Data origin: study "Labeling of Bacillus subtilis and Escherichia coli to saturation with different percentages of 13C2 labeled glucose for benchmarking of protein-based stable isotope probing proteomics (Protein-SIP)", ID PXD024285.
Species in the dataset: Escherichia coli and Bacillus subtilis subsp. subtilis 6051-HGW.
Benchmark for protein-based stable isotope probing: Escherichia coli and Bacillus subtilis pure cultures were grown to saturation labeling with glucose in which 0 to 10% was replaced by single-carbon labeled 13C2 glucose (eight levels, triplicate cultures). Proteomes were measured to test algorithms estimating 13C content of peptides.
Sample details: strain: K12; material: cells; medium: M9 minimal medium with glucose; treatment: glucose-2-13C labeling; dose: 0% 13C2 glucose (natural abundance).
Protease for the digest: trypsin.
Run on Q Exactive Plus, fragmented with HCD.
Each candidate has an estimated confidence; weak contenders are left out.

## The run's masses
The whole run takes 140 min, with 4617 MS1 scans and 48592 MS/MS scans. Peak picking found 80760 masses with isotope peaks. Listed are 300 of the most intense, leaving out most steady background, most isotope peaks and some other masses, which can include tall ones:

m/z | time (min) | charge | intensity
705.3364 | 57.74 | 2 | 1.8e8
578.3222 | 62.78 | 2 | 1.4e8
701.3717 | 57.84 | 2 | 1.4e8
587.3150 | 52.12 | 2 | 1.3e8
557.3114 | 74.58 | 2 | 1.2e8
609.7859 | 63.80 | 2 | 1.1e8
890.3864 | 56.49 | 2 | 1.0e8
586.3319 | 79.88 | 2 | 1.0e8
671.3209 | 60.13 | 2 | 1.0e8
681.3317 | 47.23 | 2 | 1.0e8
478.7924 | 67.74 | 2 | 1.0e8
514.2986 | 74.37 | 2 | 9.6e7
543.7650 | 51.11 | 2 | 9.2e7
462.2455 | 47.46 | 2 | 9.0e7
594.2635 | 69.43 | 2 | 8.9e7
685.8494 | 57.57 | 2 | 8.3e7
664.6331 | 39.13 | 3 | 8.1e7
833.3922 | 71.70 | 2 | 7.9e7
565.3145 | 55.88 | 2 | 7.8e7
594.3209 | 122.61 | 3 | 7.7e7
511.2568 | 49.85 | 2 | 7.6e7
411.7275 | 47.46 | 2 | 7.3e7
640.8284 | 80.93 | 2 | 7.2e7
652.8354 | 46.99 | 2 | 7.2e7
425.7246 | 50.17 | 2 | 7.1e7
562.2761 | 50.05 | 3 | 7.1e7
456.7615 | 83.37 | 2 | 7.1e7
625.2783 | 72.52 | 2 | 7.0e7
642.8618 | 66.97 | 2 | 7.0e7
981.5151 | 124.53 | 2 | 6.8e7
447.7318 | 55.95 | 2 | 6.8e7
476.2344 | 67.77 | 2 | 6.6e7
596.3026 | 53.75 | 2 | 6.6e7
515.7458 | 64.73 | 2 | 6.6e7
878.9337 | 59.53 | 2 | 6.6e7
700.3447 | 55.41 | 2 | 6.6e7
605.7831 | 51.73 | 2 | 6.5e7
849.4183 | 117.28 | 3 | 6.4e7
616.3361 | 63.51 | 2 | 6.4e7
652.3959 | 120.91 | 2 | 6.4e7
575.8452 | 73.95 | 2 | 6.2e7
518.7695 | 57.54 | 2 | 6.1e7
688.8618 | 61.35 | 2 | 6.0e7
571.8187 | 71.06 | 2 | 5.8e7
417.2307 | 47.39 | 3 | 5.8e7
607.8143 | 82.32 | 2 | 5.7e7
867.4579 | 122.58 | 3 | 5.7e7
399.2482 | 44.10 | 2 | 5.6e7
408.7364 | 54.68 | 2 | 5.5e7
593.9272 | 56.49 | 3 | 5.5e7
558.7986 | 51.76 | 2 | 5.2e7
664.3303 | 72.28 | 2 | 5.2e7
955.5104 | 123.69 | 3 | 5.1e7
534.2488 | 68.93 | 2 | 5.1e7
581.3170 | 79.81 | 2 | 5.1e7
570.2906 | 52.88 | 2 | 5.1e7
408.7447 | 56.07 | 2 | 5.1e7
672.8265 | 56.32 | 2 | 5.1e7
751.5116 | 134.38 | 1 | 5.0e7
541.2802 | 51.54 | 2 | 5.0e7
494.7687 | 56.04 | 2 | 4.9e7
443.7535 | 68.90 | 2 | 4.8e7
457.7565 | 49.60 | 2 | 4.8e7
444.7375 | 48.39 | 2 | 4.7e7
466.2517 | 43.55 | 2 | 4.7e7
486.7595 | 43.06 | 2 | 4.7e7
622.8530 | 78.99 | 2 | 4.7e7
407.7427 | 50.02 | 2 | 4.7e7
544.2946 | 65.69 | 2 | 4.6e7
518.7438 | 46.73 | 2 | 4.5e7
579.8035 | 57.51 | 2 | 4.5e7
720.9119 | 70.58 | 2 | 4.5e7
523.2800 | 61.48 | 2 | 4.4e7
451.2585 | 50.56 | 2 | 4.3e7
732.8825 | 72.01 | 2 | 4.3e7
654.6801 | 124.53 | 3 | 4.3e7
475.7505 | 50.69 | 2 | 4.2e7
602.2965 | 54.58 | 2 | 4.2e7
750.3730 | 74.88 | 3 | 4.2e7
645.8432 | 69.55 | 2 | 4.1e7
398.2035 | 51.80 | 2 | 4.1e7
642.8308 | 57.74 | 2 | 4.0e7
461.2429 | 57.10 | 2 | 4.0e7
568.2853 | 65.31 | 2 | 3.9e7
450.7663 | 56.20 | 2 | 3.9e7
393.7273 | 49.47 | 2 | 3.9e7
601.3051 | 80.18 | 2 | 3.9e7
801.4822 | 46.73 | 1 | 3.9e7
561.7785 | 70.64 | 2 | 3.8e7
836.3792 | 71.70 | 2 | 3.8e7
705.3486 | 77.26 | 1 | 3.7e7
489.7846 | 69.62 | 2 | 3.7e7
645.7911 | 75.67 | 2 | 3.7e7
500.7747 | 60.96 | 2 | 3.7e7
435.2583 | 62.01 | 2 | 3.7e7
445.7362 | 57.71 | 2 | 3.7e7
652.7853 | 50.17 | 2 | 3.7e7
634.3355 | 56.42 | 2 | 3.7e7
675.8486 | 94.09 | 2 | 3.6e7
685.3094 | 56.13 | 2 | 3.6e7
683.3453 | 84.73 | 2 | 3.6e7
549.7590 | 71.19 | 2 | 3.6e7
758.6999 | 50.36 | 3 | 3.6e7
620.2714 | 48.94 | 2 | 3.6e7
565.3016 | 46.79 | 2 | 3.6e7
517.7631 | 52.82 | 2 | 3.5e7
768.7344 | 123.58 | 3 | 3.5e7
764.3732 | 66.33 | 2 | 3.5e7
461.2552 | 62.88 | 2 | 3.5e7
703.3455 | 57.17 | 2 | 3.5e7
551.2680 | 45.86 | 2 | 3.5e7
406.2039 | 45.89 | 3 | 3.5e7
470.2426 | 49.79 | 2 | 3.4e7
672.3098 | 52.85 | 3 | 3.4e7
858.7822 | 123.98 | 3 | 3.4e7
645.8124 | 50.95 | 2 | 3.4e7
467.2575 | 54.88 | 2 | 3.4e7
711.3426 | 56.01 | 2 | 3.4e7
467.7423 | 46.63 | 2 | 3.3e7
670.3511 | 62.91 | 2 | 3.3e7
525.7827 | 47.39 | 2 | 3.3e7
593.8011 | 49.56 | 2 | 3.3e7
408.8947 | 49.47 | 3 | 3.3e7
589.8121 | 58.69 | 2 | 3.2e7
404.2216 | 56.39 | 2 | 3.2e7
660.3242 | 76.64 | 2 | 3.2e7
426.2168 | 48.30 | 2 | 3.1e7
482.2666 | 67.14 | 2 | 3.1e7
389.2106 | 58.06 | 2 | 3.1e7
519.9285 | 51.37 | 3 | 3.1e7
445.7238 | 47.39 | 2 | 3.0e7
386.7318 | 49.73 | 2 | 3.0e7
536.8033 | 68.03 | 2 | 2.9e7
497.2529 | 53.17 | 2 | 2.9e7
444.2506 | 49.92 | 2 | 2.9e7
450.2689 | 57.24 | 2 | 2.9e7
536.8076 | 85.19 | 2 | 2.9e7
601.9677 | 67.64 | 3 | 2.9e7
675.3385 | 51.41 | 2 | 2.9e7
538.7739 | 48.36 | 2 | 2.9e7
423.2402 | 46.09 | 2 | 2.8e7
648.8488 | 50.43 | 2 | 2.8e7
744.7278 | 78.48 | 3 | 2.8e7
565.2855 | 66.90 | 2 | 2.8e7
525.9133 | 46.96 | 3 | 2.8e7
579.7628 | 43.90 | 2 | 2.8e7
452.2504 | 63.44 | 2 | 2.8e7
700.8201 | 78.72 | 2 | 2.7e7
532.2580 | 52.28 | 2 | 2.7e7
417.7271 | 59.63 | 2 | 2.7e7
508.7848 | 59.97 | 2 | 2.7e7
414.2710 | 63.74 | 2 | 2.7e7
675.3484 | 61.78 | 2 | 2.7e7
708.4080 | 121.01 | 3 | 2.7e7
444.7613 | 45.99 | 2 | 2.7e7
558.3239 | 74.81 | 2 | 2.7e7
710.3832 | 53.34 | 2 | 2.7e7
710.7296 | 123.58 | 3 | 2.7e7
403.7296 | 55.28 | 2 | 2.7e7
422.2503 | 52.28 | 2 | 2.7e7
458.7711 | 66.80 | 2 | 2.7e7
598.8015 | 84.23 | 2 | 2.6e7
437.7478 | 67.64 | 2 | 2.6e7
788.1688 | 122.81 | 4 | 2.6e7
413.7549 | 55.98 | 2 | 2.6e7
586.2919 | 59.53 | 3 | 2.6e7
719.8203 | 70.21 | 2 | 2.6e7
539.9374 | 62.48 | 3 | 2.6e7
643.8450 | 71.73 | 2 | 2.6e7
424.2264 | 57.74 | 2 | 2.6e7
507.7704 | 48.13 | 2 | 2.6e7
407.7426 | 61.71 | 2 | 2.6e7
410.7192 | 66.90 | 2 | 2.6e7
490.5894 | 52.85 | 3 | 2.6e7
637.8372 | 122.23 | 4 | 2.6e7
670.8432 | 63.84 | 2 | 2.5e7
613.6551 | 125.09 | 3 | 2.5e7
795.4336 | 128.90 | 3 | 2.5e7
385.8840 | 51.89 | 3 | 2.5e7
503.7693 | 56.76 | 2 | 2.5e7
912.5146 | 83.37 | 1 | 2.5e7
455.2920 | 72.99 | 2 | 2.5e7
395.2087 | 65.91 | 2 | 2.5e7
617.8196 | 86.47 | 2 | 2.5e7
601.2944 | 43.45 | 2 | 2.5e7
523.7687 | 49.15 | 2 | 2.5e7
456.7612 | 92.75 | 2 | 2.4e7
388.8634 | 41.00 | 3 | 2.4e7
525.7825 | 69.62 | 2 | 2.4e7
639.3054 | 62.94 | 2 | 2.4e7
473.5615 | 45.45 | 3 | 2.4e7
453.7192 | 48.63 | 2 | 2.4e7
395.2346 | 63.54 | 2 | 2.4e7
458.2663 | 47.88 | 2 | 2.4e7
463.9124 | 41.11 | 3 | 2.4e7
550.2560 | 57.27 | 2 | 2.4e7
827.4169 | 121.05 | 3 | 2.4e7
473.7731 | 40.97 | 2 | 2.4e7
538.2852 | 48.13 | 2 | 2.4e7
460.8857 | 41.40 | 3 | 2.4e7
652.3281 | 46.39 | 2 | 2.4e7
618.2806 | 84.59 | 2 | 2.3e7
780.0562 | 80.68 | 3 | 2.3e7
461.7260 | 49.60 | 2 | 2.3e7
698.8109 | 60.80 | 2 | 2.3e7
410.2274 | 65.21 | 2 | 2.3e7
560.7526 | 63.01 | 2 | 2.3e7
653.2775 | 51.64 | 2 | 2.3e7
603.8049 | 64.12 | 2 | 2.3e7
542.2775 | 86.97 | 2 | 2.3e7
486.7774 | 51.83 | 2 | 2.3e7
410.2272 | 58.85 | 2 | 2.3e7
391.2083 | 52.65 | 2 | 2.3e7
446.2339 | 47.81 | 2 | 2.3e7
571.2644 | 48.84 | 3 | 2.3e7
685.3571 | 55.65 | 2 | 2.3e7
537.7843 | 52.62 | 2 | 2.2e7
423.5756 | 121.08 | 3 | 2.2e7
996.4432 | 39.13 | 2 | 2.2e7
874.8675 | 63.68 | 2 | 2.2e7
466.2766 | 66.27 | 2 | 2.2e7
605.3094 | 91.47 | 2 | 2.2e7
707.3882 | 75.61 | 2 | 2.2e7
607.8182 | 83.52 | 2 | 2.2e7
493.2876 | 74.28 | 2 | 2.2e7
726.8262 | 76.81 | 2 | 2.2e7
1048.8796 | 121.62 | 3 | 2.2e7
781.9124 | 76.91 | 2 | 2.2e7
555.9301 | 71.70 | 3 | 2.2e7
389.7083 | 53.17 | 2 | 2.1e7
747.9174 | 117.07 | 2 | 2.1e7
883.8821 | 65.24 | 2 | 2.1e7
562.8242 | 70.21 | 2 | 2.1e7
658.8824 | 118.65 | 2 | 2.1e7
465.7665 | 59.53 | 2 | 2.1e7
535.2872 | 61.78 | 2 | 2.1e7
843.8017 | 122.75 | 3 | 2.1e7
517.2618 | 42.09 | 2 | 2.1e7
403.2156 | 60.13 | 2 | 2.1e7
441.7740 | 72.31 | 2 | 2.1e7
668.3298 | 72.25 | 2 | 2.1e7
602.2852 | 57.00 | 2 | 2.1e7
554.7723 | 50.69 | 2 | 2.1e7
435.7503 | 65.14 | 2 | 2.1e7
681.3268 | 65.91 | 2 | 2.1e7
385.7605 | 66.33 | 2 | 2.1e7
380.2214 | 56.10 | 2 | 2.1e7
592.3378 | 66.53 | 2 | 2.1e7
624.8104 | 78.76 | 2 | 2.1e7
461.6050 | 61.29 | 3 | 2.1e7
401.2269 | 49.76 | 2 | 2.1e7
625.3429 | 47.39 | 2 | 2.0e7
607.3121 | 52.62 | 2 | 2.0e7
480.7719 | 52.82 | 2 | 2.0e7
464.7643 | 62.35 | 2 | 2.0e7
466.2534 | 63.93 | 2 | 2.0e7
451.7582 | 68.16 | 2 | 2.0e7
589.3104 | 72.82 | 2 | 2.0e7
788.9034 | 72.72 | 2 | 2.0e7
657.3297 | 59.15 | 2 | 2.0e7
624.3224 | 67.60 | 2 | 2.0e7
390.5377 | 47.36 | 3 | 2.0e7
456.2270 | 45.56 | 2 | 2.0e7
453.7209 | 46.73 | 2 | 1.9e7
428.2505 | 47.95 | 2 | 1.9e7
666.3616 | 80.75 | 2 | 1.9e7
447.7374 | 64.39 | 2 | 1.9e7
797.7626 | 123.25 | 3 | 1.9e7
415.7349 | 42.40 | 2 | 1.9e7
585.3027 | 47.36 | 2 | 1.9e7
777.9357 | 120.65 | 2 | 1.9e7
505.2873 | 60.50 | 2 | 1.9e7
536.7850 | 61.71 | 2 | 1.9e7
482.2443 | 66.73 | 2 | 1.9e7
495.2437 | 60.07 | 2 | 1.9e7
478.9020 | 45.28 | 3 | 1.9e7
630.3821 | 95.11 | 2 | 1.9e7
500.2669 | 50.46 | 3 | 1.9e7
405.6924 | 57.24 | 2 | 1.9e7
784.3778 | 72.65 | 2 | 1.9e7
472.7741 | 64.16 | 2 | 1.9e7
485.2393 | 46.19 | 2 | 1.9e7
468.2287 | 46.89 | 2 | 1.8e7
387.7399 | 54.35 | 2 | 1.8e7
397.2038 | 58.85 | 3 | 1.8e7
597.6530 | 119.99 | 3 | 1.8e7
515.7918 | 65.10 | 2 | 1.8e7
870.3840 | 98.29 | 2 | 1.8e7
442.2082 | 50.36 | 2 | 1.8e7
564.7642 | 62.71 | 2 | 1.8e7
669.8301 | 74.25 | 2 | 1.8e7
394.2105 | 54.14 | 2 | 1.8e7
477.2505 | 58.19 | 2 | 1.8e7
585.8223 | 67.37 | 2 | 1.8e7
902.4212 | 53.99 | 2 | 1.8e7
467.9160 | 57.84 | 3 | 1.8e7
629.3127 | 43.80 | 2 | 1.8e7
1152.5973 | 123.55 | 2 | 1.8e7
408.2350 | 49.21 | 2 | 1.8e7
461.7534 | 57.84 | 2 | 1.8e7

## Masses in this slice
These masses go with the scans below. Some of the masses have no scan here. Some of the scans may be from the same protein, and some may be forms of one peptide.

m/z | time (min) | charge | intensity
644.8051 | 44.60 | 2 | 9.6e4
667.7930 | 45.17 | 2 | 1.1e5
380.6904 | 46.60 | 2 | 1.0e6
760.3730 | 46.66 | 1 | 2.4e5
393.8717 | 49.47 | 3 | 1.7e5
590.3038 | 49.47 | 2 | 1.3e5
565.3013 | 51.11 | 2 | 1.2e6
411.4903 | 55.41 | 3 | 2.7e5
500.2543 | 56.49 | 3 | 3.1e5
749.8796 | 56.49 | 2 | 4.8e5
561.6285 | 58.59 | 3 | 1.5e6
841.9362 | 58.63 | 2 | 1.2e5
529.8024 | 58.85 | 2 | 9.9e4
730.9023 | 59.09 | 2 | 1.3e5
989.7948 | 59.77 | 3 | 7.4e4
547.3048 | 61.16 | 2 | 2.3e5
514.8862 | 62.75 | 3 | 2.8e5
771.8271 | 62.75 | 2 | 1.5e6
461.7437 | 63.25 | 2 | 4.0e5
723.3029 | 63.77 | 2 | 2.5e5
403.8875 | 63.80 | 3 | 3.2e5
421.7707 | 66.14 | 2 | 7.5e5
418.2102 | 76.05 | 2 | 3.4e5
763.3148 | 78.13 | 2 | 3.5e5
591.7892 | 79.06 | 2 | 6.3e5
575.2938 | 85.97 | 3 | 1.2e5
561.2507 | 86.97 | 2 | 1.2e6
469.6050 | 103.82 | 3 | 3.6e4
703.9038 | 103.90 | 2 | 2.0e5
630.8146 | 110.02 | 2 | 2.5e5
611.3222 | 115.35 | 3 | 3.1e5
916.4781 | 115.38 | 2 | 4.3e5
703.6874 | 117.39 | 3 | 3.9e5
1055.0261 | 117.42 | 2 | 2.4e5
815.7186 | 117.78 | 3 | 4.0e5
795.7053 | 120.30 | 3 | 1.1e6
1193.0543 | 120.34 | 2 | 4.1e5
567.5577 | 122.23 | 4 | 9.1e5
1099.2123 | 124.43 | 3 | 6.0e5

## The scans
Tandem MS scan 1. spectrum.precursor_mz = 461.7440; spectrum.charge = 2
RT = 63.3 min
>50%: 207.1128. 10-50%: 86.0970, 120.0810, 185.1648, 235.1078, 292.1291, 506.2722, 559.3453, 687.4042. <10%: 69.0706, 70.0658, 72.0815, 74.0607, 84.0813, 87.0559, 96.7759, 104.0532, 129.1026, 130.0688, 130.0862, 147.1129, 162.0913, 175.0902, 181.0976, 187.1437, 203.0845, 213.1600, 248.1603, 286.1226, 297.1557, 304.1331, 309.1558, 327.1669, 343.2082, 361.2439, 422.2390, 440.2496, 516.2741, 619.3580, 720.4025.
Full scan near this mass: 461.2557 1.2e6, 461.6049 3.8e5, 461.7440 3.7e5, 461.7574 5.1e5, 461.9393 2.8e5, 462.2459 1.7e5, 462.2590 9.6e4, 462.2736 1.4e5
Matched peaks: 86.0970 L/I immonium, 506.2722 y4, 104.0532 M immonium, 175.0902 a2, 343.2082 y3, 203.0845 b2, 70.0658 P immonium, 720.4025 y6, 304.1331 b3, 286.1226 b3-H2O, 74.0607 T immonium, 619.3580 y5
Ranked matches:
* MATLYPAR [99%]
Probable second peptide in the scan: SFGAPTITK (2+), giving 147.1129 y1, 235.1078 b2, 248.1603 y2, 292.1291 b3, 361.2439 y3, 559.3453 y5, 687.4042 y7

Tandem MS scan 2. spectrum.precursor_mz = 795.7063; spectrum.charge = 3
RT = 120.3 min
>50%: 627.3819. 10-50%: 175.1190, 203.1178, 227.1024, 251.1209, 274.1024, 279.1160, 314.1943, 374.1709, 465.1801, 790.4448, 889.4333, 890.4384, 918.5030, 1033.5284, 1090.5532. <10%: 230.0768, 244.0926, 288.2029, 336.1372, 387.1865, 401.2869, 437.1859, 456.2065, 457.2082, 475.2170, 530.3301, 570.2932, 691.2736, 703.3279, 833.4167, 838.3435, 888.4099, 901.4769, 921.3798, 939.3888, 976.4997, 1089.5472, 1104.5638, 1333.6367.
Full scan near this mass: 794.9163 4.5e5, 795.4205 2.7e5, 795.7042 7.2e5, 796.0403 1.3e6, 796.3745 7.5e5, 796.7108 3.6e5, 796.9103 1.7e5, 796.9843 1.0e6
Matched peaks: 627.3819 y5, 790.4448 y6, 251.1209 a2, 1033.5284 y8, 918.5030 y7, 314.1943 y5^2+, 227.1024 internal EP, 279.1160 b2, 465.1801 b4, 175.1190 y1, 374.1709 internal PEF, 401.2869 y3, 336.1372 b3, 901.4769 y7-NH3, 288.2029 y2, 1333.6367 y11, 838.3435 b7, 1104.5638 y9, 703.3279 internal PEFTID, 530.3301 y4, 244.0926 internal DQ, 939.3888 b8, 475.2170 internal PEFT, 921.3798 b8-H2O, 691.2736 b6, 437.1859 a4, 230.0768 internal DN
Ranked matches:
* FMGEPEFTIDNADQYPEILR [99%]
Probable second peptide in the scan: SADLISIGPMLQGMR (2+), giving 274.1024 b3, 387.1865 b4, 889.4333 y8, 1089.5472 y10

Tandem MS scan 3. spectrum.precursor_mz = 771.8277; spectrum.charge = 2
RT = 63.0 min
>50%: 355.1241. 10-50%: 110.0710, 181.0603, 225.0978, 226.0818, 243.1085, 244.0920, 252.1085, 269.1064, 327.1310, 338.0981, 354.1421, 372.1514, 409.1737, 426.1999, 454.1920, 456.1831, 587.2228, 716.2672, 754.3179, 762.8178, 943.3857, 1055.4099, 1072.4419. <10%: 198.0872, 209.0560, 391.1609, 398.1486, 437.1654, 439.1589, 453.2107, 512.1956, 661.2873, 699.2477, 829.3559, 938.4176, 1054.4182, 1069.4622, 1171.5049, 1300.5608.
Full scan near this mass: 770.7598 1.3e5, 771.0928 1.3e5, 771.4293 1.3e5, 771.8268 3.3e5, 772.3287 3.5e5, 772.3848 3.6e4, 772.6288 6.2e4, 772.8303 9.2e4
Matched peaks: 355.1241 b3-NH3, 226.0818 b2-NH3, 1072.4419 y9, 456.1831 y4, 762.8178 precursor-H2O^2+, 587.2228 y5, 454.1920 b4-NH3, 243.1085 b2, 110.0710 H immonium, 372.1514 b3, 225.0978 b2-H2O, 244.0920 internal NE, 354.1421 b3-H2O, 269.1064 internal MH, 252.1085 internal HN, 716.2672 y6, 943.3857 y8, 1055.4099 y9-NH3, 829.3559 y7, 512.1956 internal EMHN, 938.4176 b8-H2O, 453.2107 b4-H2O, 439.1589 y4-NH3, 1171.5049 y10, 398.1486 internal EMH, 1069.4622 b9-H2O, 1300.5608 y11, 1054.4182 y9-H2O, 699.2477 y6-NH3
Ranked matches:
* QNEVENLEMHNEG [99%]

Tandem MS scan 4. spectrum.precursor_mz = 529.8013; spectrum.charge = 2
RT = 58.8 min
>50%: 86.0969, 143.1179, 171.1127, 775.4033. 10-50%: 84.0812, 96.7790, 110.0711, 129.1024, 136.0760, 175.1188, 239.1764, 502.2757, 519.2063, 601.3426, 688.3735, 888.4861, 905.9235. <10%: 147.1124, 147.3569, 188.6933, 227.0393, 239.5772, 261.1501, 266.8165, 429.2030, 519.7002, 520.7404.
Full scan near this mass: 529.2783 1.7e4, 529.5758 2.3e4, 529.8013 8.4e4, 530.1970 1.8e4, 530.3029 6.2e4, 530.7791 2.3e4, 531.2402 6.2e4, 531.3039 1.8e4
Matched peaks: 86.0969 L/I immonium, 775.4033 y8, 171.1127 b2, 143.1179 a2, 175.1188 y1, 888.4861 y9, 502.2757 y5, 601.3426 y6, 688.3735 y7
Ranked matches:
* VALSSVAQGAR [99%]

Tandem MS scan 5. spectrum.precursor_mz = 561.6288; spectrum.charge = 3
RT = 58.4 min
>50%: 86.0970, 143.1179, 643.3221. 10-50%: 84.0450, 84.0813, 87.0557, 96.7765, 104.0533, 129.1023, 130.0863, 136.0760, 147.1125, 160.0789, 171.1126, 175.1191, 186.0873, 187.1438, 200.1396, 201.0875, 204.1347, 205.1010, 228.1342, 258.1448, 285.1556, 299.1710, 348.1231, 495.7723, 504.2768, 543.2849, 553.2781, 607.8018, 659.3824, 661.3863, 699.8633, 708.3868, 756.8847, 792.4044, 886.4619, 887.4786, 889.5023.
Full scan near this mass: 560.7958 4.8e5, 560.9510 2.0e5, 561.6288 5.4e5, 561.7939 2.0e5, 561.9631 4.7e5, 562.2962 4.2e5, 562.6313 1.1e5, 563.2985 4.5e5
Matched peaks: 86.0970 L/I immonium, 143.1179 a2, 643.3221 y11^2+, 129.1023 y1-H2O, 886.4619 y7, 171.1126 b2, 84.0813 K-NH3 immonium, 200.1396 internal NL-CO, 147.1125 y1, 285.1556 b3, 87.0557 N immonium, 792.4044 y14^2+, 130.0863 y1-NH3, 756.8847 y13^2+, 228.1342 internal NL, 186.0873 internal AN, 299.1710 internal ANL, 543.2849 y9^2+, 201.0875 internal AE, 607.8018 y10^2+, 699.8633 y12^2+, 258.1448 y2-H2O, 84.0450 E-H2O immonium
Ranked matches:
* VANLAEAQPDREIEK [99%]

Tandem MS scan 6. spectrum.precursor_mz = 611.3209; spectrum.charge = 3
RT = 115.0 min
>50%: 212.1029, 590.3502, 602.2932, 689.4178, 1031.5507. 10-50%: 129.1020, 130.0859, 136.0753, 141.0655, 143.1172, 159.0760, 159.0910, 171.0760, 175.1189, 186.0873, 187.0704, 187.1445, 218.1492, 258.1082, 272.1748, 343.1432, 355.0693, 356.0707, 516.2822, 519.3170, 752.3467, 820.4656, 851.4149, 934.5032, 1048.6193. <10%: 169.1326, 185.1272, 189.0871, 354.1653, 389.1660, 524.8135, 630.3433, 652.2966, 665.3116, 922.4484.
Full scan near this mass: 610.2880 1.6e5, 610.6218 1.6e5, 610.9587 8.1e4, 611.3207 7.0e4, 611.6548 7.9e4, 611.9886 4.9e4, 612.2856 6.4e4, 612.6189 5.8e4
Matched peaks: 590.3502 y6, 212.1029 internal PN, 1031.5507 y10, 689.4178 y7, 187.0704 b2, 820.4656 y8, 516.2822 y10^2+, 218.1492 y2, 519.3170 y5, 159.0760 a2, 343.1432 internal PNM, 129.1020 y1-H2O, 934.5032 y9, 171.0760 internal ST-H2O, 130.0859 y1-NH3, 189.0871 internal ST, 185.1272 internal AL, 389.1660 internal STEA
Ranked matches:
* GESTEALLPNMVATSLAK [90%]

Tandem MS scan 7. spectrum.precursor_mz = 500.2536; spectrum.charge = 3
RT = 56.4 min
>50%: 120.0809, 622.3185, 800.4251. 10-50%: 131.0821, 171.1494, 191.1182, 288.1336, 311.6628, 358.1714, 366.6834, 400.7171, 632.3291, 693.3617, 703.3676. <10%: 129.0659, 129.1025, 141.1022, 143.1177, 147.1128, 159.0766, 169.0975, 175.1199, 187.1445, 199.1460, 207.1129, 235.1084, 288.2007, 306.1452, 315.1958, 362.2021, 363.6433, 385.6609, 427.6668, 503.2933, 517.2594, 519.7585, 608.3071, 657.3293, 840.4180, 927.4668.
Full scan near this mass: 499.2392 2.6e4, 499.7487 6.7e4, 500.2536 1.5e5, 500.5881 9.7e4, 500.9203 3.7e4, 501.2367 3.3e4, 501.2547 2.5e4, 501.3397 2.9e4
Matched peaks: 800.4251 y7, 171.1494 a2, 400.7171 y7^2+, 703.3676 y6, 632.3291 y5, 175.1199 y1, 503.2933 y4, 288.2007 y2, 199.1460 b2
Ranked matches:
* VVADDQAPAEQSLR [99%]

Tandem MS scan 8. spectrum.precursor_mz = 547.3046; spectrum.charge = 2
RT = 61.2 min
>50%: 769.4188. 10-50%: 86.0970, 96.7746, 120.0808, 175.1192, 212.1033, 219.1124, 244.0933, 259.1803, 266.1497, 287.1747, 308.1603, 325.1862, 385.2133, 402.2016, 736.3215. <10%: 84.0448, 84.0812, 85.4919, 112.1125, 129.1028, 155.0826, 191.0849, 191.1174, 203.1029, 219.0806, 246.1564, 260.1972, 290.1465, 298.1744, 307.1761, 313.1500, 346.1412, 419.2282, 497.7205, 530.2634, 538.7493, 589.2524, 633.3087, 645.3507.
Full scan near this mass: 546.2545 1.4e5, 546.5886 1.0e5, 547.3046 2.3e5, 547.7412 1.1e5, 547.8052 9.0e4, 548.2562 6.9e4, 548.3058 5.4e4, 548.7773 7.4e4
Matched peaks: 769.4188 y7, 86.0970 L/I immonium, 325.1862 b3, 308.1603 b3-NH3, 212.1033 b2, 175.1192 y1, 385.2133 y7^2+, 246.1564 y2, 84.0448 E-H2O immonium, 307.1761 b3-H2O, 298.1744 internal PVT
Ranked matches:
* NPIPVTPEAR [90%]

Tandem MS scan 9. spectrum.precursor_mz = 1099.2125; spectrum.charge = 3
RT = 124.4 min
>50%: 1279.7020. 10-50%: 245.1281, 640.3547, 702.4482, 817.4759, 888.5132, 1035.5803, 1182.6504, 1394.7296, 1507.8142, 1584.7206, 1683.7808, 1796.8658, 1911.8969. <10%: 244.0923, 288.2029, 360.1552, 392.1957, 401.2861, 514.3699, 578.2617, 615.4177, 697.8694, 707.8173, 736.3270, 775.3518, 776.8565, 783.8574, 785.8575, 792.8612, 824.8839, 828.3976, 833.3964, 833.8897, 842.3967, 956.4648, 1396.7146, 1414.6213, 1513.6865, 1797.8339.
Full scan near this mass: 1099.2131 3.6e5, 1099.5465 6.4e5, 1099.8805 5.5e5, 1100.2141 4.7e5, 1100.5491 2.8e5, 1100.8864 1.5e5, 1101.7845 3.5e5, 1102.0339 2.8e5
Matched peaks: none made
Ranked matches: no reliable match

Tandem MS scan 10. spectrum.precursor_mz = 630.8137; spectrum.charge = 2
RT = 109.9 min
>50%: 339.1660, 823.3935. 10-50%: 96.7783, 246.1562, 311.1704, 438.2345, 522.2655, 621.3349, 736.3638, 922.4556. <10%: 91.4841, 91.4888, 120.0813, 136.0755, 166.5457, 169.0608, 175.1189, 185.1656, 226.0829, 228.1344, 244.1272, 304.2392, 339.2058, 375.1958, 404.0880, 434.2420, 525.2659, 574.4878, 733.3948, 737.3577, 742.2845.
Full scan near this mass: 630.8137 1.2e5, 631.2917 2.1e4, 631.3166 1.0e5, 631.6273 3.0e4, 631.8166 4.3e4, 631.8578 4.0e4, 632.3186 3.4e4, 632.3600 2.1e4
Matched peaks: 823.3935 y7, 339.1660 b4, 922.4556 y8, 311.1704 a4, 621.3349 y5, 736.3638 y6, 246.1562 y2, 438.2345 b5, 522.2655 y4, 120.0813 F immonium, 226.0829 b3, 375.1958 y3, 169.0608 b2, 175.1189 y1, 525.2659 b6
Ranked matches:
* AN[Ammonia-loss]GLVSDVFEAR [75%]

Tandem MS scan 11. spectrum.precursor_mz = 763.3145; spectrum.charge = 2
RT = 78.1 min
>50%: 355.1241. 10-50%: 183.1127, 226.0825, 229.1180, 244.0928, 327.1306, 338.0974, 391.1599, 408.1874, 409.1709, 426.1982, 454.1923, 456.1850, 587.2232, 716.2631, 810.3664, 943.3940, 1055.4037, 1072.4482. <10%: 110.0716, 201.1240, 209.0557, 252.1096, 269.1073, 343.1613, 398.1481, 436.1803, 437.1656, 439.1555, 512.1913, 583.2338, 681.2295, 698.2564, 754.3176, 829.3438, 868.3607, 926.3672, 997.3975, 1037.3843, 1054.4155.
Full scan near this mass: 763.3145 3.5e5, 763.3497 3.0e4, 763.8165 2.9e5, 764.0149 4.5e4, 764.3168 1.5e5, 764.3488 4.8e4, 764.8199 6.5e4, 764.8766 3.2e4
Against scan 3, this peptide measures about 17.03 Da lighter. Recurring here: scan 3's y4, y5, y6, y7, y8 and y9. Shifted by that mass: that scan's b2 to 226.0825, b3 to 355.1241.
Matched peaks: 355.1241 b3, 454.1923 b4, 456.1850 y4, 226.0825 b2, 943.3940 y8, 338.0974 b3-NH3, 426.1982 a4, 810.3664 b7, 327.1306 a3, 1072.4482 y9, 587.2232 y5, 716.2631 y6, 1055.4037 y9-NH3, 229.1180 internal EV, 244.0928 internal NE, 269.1073 internal MH, 437.1656 b4-NH3, 110.0716 H immonium, 252.1096 internal HN, 829.3438 y7, 398.1481 internal EMH, 926.3672 y8-NH3, 439.1555 y4-NH3, 201.1240 internal EV-CO, 754.3176 precursor-H2O^2+, 512.1913 internal EMHN, 1054.4155 y9-H2O, 583.2338 b5, 209.0557 b2-NH3, 436.1803 b4-H2O, 698.2564 y6-H2O, 343.1613 internal NEV
Ranked matches:
* [Gln->pyro-Glu]-QNEVENLEMHNEG [99%]

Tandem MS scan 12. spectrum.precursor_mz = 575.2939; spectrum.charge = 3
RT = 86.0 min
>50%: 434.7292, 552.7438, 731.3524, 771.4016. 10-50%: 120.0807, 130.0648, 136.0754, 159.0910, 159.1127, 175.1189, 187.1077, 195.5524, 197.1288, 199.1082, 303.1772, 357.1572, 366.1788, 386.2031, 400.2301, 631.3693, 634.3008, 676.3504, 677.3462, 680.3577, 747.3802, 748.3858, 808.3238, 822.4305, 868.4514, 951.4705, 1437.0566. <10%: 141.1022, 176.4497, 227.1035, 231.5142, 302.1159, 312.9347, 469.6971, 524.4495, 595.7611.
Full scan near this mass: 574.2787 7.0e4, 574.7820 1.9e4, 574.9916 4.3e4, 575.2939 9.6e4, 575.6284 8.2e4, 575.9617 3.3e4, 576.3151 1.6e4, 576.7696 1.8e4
Matched peaks: 434.7292 y7^2+, 771.4016 y6, 868.4514 y7, 175.1189 y1, 386.2031 y6^2+, 187.1077 b2, 303.1772 y2, 357.1572 internal VC[Carbamidomethyl]P, 159.1127 a2
Ranked matches:
* SVC[Carbamidomethyl]PVAELPPEIEQR [90%]

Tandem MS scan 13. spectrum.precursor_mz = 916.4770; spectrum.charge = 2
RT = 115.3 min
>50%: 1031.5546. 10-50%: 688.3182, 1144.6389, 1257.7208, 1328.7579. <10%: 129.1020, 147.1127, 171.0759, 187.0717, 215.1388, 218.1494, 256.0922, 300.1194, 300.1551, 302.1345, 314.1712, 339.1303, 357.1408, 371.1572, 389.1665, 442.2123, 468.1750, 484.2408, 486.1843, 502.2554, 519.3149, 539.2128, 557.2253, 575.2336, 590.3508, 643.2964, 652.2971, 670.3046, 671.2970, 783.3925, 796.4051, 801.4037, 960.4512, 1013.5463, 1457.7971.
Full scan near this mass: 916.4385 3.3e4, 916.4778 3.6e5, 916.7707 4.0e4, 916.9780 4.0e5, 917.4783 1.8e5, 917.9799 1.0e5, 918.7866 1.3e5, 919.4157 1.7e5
The same neutral mass as scan 6, at another charge and at about the same time. Shared peaks include scan 6's b2, y2, y5, y6 and y10.
Matched peaks: 1031.5546 y10, 1144.6389 y11, 1257.7208 y12, 1328.7579 y13, 688.3182 b7, 187.0717 b2, 670.3046 b7-H2O, 590.3508 y6, 783.3925 b8-H2O, 302.1345 internal TEA, 575.2336 b6, 801.4037 b8, 389.1665 internal STEA, 442.2123 internal PNMV, 519.3149 y5, 1457.7971 y14, 129.1020 y1-H2O, 1013.5463 y10-H2O, 557.2253 b6-H2O, 314.1712 internal EAL, 486.1843 b5-H2O, 357.1408 b4-H2O, 256.0922 b3-H2O, 218.1494 y2, 147.1127 y1
Ranked matches:
* GESTEALLPNMVATSLAK [99%]

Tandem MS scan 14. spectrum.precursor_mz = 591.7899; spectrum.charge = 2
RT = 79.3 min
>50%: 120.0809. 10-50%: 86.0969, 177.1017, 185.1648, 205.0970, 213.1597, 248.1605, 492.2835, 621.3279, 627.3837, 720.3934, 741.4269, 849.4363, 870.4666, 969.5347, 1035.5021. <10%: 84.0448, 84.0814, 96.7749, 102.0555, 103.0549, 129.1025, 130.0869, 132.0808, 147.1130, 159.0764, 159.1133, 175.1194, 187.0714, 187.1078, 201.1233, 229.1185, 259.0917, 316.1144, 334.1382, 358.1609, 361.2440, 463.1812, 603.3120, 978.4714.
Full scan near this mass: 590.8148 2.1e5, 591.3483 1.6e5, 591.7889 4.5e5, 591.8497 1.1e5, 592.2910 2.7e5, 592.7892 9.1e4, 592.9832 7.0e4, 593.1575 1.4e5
Matched peaks: 120.0809 F immonium, 205.0970 b2, 86.0969 L/I immonium, 849.4363 y7, 1035.5021 y9, 720.3934 y6, 248.1605 y2, 177.1017 a2, 621.3279 y5, 492.2835 y4, 229.1185 internal EV, 129.1025 y1-H2O, 334.1382 b3, 361.2440 y3, 102.0555 E immonium, 978.4714 y8, 187.0714 internal GE, 84.0448 E-H2O immonium, 147.1130 y1, 463.1812 b4, 316.1144 internal GEE, 84.0814 K-NH3 immonium, 201.1233 internal EV-CO, 159.0764 internal GE-CO, 358.1609 internal EEV, 259.0917 internal EE, 603.3120 y5-H2O, 130.0869 y1-NH3
Ranked matches:
* FGEEVEMITK [99%]

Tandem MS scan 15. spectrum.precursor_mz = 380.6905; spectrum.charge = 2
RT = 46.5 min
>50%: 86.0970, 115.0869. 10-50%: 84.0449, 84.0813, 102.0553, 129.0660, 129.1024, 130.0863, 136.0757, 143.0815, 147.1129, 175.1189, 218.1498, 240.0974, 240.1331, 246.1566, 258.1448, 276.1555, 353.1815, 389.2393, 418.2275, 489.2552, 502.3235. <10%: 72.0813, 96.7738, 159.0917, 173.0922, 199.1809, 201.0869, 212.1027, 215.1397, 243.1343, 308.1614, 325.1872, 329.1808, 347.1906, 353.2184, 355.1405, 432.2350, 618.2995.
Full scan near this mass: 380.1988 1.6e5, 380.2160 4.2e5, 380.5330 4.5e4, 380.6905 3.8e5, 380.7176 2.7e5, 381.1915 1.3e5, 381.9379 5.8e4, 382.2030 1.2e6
Matched peaks: 115.0869 a2, 143.0815 b2, 84.0449 E-H2O immonium, 489.2552 y4, 102.0553 E immonium, 175.1189 y1, 246.1566 y2, 618.2995 y5, 159.0917 W immonium, 432.2350 y3
Ranked matches:
* AAEGWAR [99%]

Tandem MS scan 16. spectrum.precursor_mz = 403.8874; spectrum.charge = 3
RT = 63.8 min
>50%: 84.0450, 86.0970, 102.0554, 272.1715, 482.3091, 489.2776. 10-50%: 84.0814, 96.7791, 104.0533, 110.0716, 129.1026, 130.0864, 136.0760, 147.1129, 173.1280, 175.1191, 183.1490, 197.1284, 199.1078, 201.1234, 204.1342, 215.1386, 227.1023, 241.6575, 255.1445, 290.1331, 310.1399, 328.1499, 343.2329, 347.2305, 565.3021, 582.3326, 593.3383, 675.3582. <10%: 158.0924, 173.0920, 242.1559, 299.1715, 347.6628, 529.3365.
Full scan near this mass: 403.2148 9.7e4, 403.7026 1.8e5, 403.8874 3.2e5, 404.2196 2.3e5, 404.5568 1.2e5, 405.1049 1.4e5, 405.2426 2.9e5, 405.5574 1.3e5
Matched peaks: 482.3091 y4, 86.0970 L/I immonium, 272.1715 y2, 102.0554 E immonium, 84.0450 E-H2O immonium, 175.1191 y1, 241.6575 y4^2+, 310.1399 internal PET-H2O, 255.1445 y2-NH3, 173.1280 a2, 201.1234 b2, 328.1499 internal PET, 593.3383 y5-H2O, 158.0924 y1-NH3
Ranked matches:
* ISPETAEPIPR [90%]

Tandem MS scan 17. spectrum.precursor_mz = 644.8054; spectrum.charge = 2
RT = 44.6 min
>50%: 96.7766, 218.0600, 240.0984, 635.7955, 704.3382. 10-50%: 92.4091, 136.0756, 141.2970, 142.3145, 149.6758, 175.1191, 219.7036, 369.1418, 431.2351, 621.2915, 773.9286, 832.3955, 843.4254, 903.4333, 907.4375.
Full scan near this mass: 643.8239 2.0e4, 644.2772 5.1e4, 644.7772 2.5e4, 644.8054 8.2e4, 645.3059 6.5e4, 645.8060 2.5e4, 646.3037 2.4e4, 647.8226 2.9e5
Matched peaks: 635.7955 precursor-H2O^2+, 240.0984 b2-NH3, 704.3382 y5, 903.4333 y7, 369.1418 b3-NH3, 175.1191 y1, 431.2351 y3, 832.3955 y6
Ranked matches:
* QQEAQSWQQR [99%]

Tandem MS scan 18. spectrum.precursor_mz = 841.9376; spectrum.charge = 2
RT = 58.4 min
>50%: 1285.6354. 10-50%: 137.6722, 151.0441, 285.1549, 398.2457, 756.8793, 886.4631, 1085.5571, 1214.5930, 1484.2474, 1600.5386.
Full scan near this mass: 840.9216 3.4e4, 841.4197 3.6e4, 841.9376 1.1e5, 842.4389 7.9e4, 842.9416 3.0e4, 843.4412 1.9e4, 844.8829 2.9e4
The same neutral mass as scan 5, at another charge and at about the same time. The peaks in common include scan 5's b3, y7 and y13^2+.
Matched peaks: 1285.6354 y11, 886.4631 y7, 1085.5571 y9, 1214.5930 y10, 285.1549 b3, 756.8793 y13^2+, 398.2457 b4
Ranked matches:
* VANLAEAQPDREIEK [90%]

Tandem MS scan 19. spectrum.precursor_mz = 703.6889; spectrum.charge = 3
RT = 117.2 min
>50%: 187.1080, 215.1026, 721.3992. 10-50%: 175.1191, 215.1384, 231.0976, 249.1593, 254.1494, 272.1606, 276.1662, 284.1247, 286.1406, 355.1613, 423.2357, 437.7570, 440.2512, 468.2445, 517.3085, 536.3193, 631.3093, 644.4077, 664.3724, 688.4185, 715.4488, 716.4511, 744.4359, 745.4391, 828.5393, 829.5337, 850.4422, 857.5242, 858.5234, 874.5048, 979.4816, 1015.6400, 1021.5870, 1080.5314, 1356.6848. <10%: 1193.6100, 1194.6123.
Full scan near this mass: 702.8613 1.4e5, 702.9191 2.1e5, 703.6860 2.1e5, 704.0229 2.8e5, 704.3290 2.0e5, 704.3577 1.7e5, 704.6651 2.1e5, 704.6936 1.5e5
Matched peaks: 187.1080 a2, 215.1026 b2, 721.3992 y6, 1080.5314 y9, 850.4422 y7, 355.1613 internal APGE, 979.4816 y8, 175.1191 y1, 423.2357 y3, 468.2445 internal PGEAI, 284.1247 internal PGE, 631.3093 internal PGEAIY, 664.3724 y5, 276.1662 y2, 1356.6848 y11, 536.3193 y4, 286.1406 b3, 215.1384 internal IT, 231.0976 internal TE, 1194.6123 y10 iso1, 1193.6100 y10
Ranked matches:
* DVAPGEAIYITEEGQLFTR [99%]

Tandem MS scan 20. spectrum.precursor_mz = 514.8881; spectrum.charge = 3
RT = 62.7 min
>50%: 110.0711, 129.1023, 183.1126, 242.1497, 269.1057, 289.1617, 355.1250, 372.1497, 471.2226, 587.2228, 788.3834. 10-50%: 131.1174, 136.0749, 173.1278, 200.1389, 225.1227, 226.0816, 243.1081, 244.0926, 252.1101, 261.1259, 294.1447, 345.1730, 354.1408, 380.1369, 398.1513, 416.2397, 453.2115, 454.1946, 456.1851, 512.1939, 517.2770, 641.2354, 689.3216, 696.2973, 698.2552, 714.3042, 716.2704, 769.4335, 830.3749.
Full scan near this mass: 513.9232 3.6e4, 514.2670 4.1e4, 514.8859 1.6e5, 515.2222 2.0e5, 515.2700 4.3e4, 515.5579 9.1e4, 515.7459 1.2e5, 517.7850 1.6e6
The same neutral mass as scan 3, in a different charge state and at about the same time. The peaks in common include scan 3's b2, b3, y4, y5 and y6.
Matched peaks: 372.1497 b3, 587.2228 y5, 355.1250 b3-NH3, 110.0711 H immonium, 471.2226 b4, 226.0816 b2-NH3, 716.2704 y6, 456.1851 y4, 512.1939 internal EMHN, 453.2115 b4-H2O, 714.3042 b6, 354.1408 b3-H2O, 696.2973 b6-H2O, 454.1946 b4-NH3, 398.1513 internal EMH, 698.2552 y6-H2O, 380.1369 internal EMH-H2O, 243.1081 b2
Ranked matches:
* QNEVENLEMHNEG [99%]

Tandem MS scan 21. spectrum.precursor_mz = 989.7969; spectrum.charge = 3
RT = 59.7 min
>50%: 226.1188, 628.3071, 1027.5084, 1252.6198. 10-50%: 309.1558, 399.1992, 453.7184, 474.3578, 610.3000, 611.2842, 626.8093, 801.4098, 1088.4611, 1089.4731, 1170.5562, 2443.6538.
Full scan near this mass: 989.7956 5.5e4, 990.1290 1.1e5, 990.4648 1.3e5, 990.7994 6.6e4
Matched peaks: 1252.6198 y12, 1027.5084 y10, 226.1188 internal QP, 628.3071 b7, 801.4098 y8, 626.8093 y12^2+, 611.2842 b7-NH3, 399.1992 b5, 610.3000 b7-H2O
Ranked matches:
* AAGAQTQPEEGQQFSGQPQPEPQAEAGTK [60%]

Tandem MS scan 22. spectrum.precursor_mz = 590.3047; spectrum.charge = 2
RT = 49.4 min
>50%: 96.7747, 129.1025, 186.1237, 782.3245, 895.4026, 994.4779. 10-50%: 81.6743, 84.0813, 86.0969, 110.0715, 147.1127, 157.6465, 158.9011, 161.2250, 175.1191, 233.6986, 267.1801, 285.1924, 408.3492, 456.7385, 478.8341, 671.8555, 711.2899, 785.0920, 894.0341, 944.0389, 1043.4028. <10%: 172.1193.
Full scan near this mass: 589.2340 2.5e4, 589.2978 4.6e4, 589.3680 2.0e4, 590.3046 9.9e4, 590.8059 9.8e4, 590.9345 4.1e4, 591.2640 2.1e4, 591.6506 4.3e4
Matched peaks: 186.1237 b2, 782.3245 y6, 895.4026 y7, 994.4779 y8, 285.1924 b3, 86.0969 L/I immonium, 267.1801 b3-H2O, 175.1191 y1, 84.0813 K-NH3 immonium, 711.2899 y5
Ranked matches:
* GKVIADYEER [99%]

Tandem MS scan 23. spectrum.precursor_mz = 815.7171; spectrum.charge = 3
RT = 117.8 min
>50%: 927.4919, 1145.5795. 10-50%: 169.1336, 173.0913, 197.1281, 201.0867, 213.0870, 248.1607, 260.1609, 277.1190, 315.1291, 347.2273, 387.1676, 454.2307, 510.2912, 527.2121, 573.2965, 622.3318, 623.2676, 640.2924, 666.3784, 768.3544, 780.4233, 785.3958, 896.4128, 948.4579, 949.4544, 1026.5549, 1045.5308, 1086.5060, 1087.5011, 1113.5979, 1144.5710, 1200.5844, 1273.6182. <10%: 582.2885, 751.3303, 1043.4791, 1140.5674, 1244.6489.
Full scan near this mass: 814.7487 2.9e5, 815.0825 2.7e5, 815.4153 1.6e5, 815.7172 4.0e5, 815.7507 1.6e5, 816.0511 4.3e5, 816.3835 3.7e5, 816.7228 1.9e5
Matched peaks: 927.4919 y8, 780.4233 y7, 201.0867 b2, 640.2924 b6, 510.2912 y4, 248.1607 y2, 666.3784 y6, 315.1291 b3, 1273.6182 y11, 347.2273 y3, 173.0913 a2, 1113.5979 y10, 277.1190 internal FE, 623.2676 b6-NH3, 896.4128 b8, 768.3544 b7, 1026.5549 y9, 454.2307 internal PDIQ, 213.0870 internal PD, 527.2121 b5, 751.3303 b7-NH3, 582.2885 internal PDIQQ, 1043.4791 b9
Ranked matches:
* AENPDIQQFEC[Carbamidomethyl]SVFNGVYVTK [99%]
Probable second peptide in the scan: AEQQLDKDSAIVPVYYYVNAR (3+), giving 622.3318 y5, 785.3958 y6, 948.4579 y7, 1086.5060 b10, 1144.5710 y9

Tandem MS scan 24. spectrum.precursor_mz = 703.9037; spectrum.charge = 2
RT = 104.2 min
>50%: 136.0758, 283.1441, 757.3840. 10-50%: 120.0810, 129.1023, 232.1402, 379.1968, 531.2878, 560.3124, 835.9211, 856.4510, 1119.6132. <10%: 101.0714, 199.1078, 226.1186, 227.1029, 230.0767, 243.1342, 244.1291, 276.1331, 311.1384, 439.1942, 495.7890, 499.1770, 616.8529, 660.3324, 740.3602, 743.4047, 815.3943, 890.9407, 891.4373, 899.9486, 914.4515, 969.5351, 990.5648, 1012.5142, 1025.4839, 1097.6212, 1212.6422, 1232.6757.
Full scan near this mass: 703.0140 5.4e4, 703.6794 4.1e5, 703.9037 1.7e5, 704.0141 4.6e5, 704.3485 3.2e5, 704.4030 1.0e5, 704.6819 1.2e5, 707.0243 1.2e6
Matched peaks: 560.3124 b10^2+, 1119.6132 b10, 101.0714 Q immonium, 616.8529 b11^2+, 495.7890 b9^2+, 990.5648 b9
Ranked matches:
* IGRPPEQVLEIVG [90%]
Probable second peptide in the scan: YFQSDNAADKLVPEGIEGR (3+), giving 232.1402 y2, 311.1384 b2, 439.1942 b3, 531.2878 y5, 660.3324 y6, 757.3840 y7, 856.4510 y8, 969.5351 y9

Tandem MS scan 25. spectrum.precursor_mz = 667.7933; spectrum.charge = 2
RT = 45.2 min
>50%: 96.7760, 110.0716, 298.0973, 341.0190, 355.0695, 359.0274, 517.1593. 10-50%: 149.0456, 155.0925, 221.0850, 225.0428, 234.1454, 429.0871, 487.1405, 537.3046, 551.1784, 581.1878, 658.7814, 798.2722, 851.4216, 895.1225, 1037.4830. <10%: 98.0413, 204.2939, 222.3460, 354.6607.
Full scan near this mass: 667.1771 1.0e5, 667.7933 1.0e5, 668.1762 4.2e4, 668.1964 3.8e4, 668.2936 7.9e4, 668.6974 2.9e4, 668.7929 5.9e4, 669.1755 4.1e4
Matched peaks: 110.0716 H immonium, 298.0973 b2, 537.3046 y5, 851.4216 y9, 658.7814 precursor-H2O^2+, 234.1454 y2, 1037.4830 y11, 798.2722 b8
Ranked matches:
* HC[Carbamidomethyl]ADAGAN[Deamidated]GFVSK [75%]

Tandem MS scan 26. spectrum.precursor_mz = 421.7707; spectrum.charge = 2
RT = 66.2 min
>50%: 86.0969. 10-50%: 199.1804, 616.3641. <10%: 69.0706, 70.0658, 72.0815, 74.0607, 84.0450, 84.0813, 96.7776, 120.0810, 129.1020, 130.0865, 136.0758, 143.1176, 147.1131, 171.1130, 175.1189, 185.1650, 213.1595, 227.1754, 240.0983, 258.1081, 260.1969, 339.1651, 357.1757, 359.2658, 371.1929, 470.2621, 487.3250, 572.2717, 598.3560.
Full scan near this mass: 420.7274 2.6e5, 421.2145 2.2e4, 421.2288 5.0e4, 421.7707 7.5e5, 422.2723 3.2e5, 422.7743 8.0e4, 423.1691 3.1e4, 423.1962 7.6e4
Matched peaks: 86.0969 L/I immonium, 199.1804 a2, 616.3641 y5, 72.0815 V immonium, 227.1754 b2, 357.1757 internal EQV, 147.1131 y1, 339.1651 internal EQV-H2O, 260.1969 y2, 129.1020 y1-H2O, 258.1081 internal EQ, 84.0813 K-NH3 immonium, 359.2658 y3, 487.3250 y4, 130.0865 y1-NH3, 185.1650 internal VL-CO, 371.1929 internal IEQ, 470.2621 internal IEQV, 240.0983 internal EQ-H2O, 598.3560 y5-H2O, 84.0450 E-H2O immonium, 213.1595 internal VL
Ranked matches:
* IIEQVLK [99%]

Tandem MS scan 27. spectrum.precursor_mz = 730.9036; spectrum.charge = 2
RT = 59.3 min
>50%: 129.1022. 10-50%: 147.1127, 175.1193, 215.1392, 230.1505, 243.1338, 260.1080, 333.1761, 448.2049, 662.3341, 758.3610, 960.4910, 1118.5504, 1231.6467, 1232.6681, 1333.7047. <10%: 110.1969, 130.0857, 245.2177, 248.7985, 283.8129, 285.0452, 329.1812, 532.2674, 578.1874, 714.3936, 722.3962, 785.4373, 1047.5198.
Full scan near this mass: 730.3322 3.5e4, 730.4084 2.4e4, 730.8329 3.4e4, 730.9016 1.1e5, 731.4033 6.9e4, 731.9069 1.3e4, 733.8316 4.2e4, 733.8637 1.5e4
Matched peaks: none made
Ranked matches: unidentified

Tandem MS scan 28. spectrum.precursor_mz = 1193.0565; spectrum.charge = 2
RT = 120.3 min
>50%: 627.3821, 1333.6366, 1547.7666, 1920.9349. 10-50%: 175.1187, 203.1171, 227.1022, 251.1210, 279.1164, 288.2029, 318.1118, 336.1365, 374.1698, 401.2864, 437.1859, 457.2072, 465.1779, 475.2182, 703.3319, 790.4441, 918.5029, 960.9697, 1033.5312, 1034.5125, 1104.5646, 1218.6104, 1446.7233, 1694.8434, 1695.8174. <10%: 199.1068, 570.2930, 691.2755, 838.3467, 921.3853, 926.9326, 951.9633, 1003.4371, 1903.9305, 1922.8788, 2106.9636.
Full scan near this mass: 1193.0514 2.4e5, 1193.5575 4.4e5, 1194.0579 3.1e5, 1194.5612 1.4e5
The same neutral mass as scan 2, at another charge and at about the same time. Recurring here: that scan's y2, y3, y5, y6, y7, y8, y9 and y11.
Matched peaks: 627.3821 y5, 1333.6366 y11, 1547.7666 y13, 1920.9349 y16, 1446.7233 y12, 960.9697 y16^2+, 251.1210 a2, 918.5029 y7, 1218.6104 y10, 790.4441 y6, 374.1698 internal PEF, 1694.8434 y14, 227.1022 internal EP, 288.2029 y2, 336.1365 b3, 1033.5312 y8, 279.1164 b2, 175.1187 y1, 1104.5646 y9, 465.1779 b4, 401.2864 y3, 475.2182 internal PEFT, 703.3319 internal PEFTID, 437.1859 a4, 318.1118 internal MGE, 951.9633 y16-H2O^2+, 691.2755 b6, 838.3467 b7, 199.1068 internal EP-CO, 921.3853 b8-H2O
Ranked matches:
* FMGEPEFTIDNADQYPEILR [99%]

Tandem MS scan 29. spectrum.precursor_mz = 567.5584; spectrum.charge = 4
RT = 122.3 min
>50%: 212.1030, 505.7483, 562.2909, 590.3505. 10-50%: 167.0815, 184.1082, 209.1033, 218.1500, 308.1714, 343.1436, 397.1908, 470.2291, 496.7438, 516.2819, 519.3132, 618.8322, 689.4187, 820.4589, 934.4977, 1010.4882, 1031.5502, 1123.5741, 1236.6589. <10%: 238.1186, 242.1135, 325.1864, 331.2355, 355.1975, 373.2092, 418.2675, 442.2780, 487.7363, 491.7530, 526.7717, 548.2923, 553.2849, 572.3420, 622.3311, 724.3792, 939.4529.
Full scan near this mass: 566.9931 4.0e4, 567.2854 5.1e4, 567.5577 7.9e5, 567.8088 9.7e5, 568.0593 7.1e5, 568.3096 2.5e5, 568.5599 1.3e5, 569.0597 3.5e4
Against scan 6, this peptide measures about 435.26 Da heavier. The peaks in common include scan 6's y2, y5, y6, y7, y8, y9, y10 and y10^2+. Shifted by that mass: scan 6's b2 to 622.3311 (b6 here).
Matched peaks: 590.3505 y6, 505.7483 b10^2+, 212.1030 internal PN, 562.2909 b11^2+, 689.4187 y7, 1236.6589 b12, 618.8322 b12^2+, 519.3132 y5, 1123.5741 b11, 820.4589 y8, 1010.4882 b10, 516.2819 y10^2+, 209.1033 b2, 218.1500 y2, 496.7438 b10-H2O^2+, 470.2291 b9^2+, 934.4977 y9, 343.1436 internal PNM, 308.1714 b3, 184.1082 internal PN-CO, 1031.5502 y10, 397.1908 b8-NH3^2+, 418.2675 y4, 724.3792 b14^2+, 622.3311 b6, 553.2849 b11-H2O^2+, 572.3420 y6-H2O, 373.2092 internal ATSL, 325.1864 internal LPN, 331.2355 y3, 939.4529 b9
Ranked matches:
* AHVKGESTEALLPNMVATSLAK [99%]

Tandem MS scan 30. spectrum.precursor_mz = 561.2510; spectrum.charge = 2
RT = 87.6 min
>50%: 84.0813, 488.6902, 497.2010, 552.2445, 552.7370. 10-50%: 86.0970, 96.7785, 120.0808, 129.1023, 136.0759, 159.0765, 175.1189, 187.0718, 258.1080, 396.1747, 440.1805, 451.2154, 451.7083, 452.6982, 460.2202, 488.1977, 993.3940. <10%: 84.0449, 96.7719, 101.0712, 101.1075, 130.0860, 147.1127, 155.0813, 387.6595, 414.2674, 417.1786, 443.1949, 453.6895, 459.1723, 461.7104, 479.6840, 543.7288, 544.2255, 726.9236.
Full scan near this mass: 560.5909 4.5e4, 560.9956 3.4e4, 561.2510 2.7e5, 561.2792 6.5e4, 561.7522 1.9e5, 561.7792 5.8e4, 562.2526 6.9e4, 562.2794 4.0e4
Matched peaks: none made
Ranked matches: no peptide assigned

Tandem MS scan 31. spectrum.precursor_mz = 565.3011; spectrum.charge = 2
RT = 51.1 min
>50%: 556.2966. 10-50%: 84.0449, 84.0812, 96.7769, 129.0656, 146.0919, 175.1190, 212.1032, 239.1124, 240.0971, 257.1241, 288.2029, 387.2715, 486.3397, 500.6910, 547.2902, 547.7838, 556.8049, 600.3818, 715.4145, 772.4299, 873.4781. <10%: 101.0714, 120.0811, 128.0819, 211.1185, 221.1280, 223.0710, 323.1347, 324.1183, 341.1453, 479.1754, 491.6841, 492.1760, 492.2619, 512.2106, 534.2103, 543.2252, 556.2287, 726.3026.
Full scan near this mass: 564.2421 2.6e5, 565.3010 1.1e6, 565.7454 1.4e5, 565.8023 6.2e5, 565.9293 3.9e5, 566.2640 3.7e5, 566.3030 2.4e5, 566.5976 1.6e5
Matched peaks: 556.2966 precursor-H2O^2+, 873.4781 y8, 175.1190 y1, 600.3818 y5, 387.2715 y3, 240.0971 b2-NH3, 772.4299 y7, 288.2029 y2, 239.1124 b2-H2O, 84.0449 Q-NH3 immonium, 715.4145 y6, 486.3397 y4, 257.1241 b2, 726.3026 b7-NH3, 341.1453 b3-NH3, 512.2106 b5-H2O, 492.2619 y9-H2O^2+, 101.0714 a1
Ranked matches:
* QQTGDNVVIR [99%]

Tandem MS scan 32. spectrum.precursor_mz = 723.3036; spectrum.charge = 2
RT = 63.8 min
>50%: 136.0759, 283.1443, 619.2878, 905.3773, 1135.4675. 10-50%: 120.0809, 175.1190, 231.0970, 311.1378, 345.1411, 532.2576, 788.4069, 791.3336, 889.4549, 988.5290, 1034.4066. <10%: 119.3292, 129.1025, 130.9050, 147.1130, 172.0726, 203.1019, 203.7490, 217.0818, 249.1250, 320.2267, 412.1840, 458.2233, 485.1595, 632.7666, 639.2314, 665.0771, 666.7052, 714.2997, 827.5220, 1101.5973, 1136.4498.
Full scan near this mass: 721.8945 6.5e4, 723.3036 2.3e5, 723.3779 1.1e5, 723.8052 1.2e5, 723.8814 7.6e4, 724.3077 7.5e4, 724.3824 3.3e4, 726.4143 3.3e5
Matched peaks: 283.1443 a2, 1135.4675 y10, 136.0759 Y immonium, 905.3773 y8, 619.2878 y5, 791.3336 y7, 311.1378 b2, 120.0809 F immonium, 1034.4066 y9, 345.1411 internal TEN, 532.2576 y4, 175.1190 y1, 231.0970 internal TE, 412.1840 b3, 249.1250 internal FT, 714.2997 precursor-H2O^2+, 172.0726 internal NG, 203.1019 internal TE-CO, 632.7666 y11-H2O^2+
Ranked matches:
* YFTENGDSPMER [99%]

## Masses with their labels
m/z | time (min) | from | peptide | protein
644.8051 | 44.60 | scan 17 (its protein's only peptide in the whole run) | QQEAQSWQQR | sbcC (rests on one peptide)
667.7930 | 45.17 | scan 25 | HC[Carbamidomethyl]ADAGAN[Deamidated]GFVSK (uncertain) | evgA, if the peptide is right
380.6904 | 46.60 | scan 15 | AAEGWAR | glyS
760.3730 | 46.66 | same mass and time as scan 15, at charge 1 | AAEGWAR | glyS
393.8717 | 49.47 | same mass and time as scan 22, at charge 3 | GKVIADYEER | glyS
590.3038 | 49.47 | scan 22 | GKVIADYEER | glyS
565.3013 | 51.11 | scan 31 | QQTGDNVVIR | sbp
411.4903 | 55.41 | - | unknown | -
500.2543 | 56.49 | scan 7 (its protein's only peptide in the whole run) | VVADDQAPAEQSLR | cycA (rests on one peptide)
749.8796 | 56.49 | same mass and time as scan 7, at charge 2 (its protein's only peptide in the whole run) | VVADDQAPAEQSLR | cycA (rests on one peptide)
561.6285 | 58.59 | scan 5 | VANLAEAQPDREIEK | glyS
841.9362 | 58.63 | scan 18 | VANLAEAQPDREIEK | glyS
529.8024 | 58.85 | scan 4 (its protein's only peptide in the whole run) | VALSSVAQGAR | xylR (rests on one peptide)
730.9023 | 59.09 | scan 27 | unknown | -
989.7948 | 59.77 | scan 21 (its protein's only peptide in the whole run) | AAGAQTQPEEGQQFSGQPQPEPQAEAGTK (uncertain) | ssbF, if the peptide is right (rests on one peptide)
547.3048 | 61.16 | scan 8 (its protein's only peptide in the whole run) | NPIPVTPEAR | pdeL (rests on one peptide)
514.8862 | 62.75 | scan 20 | QNEVENLEMHNEG | purF
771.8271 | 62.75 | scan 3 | QNEVENLEMHNEG | purF
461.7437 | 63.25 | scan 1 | MATLYPAR | nagA
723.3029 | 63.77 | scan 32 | YFTENGDSPMER | pcnB
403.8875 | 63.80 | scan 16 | ISPETAEPIPR | pcnB
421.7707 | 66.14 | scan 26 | IIEQVLK | pcnB
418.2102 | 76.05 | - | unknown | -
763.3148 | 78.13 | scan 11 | [Gln->pyro-Glu]-QNEVENLEMHNEG | purF
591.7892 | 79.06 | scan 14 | FGEEVEMITK | aroC
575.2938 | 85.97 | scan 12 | SVC[Carbamidomethyl]PVAELPPEIEQR | nagA
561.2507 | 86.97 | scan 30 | unknown | -
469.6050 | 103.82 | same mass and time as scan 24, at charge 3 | IGRPPEQVLEIVG | yfgD
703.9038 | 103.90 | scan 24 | IGRPPEQVLEIVG | yfgD
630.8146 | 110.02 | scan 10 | AN[Ammonia-loss]GLVSDVFEAR (uncertain) | purF, if the peptide is right
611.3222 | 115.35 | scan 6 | GESTEALLPNMVATSLAK | glyS
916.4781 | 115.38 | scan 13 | GESTEALLPNMVATSLAK | glyS
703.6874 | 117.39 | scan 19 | DVAPGEAIYITEEGQLFTR | purF
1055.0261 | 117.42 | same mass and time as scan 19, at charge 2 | DVAPGEAIYITEEGQLFTR | purF
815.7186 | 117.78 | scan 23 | AENPDIQQFEC[Carbamidomethyl]SVFNGVYVTK | purF
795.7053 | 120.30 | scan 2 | FMGEPEFTIDNADQYPEILR | glyS
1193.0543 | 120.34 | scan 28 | FMGEPEFTIDNADQYPEILR | glyS
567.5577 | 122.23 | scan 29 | AHVKGESTEALLPNMVATSLAK | glyS
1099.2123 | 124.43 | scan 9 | unknown | -

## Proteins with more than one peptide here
- Scans 1 and 12: 2 peptides of N-acetylglucosamine-6-phosphate deacetylase (nagA, P0AF19). These scans cover residues 30-44 and 334-341 of its 382 residues.
- Scans 2, 5, 6, 13, 15, 18, 22, 28 and 29: 6 peptides of Glycine--tRNA ligase beta subunit (glyS, P00961). These scans cover residues 58-72, 90-96, 120-141, 191-210 and 213-222 of its 689 residues.
- Scans 3, 11, 19, 20 and 23: 3 peptides of Amidophosphoribosyltransferase (purF, P0AG16). These scans cover residues 224-242, 449-469 and 493-505 of its 505 residues. Scan 10 may belong here too.
- Scans 16, 26 and 32: 3 peptides of Poly(A) polymerase I (pcnB, P0ABF3). These scans cover residues 223-233 and 282-300 of its 465 residues.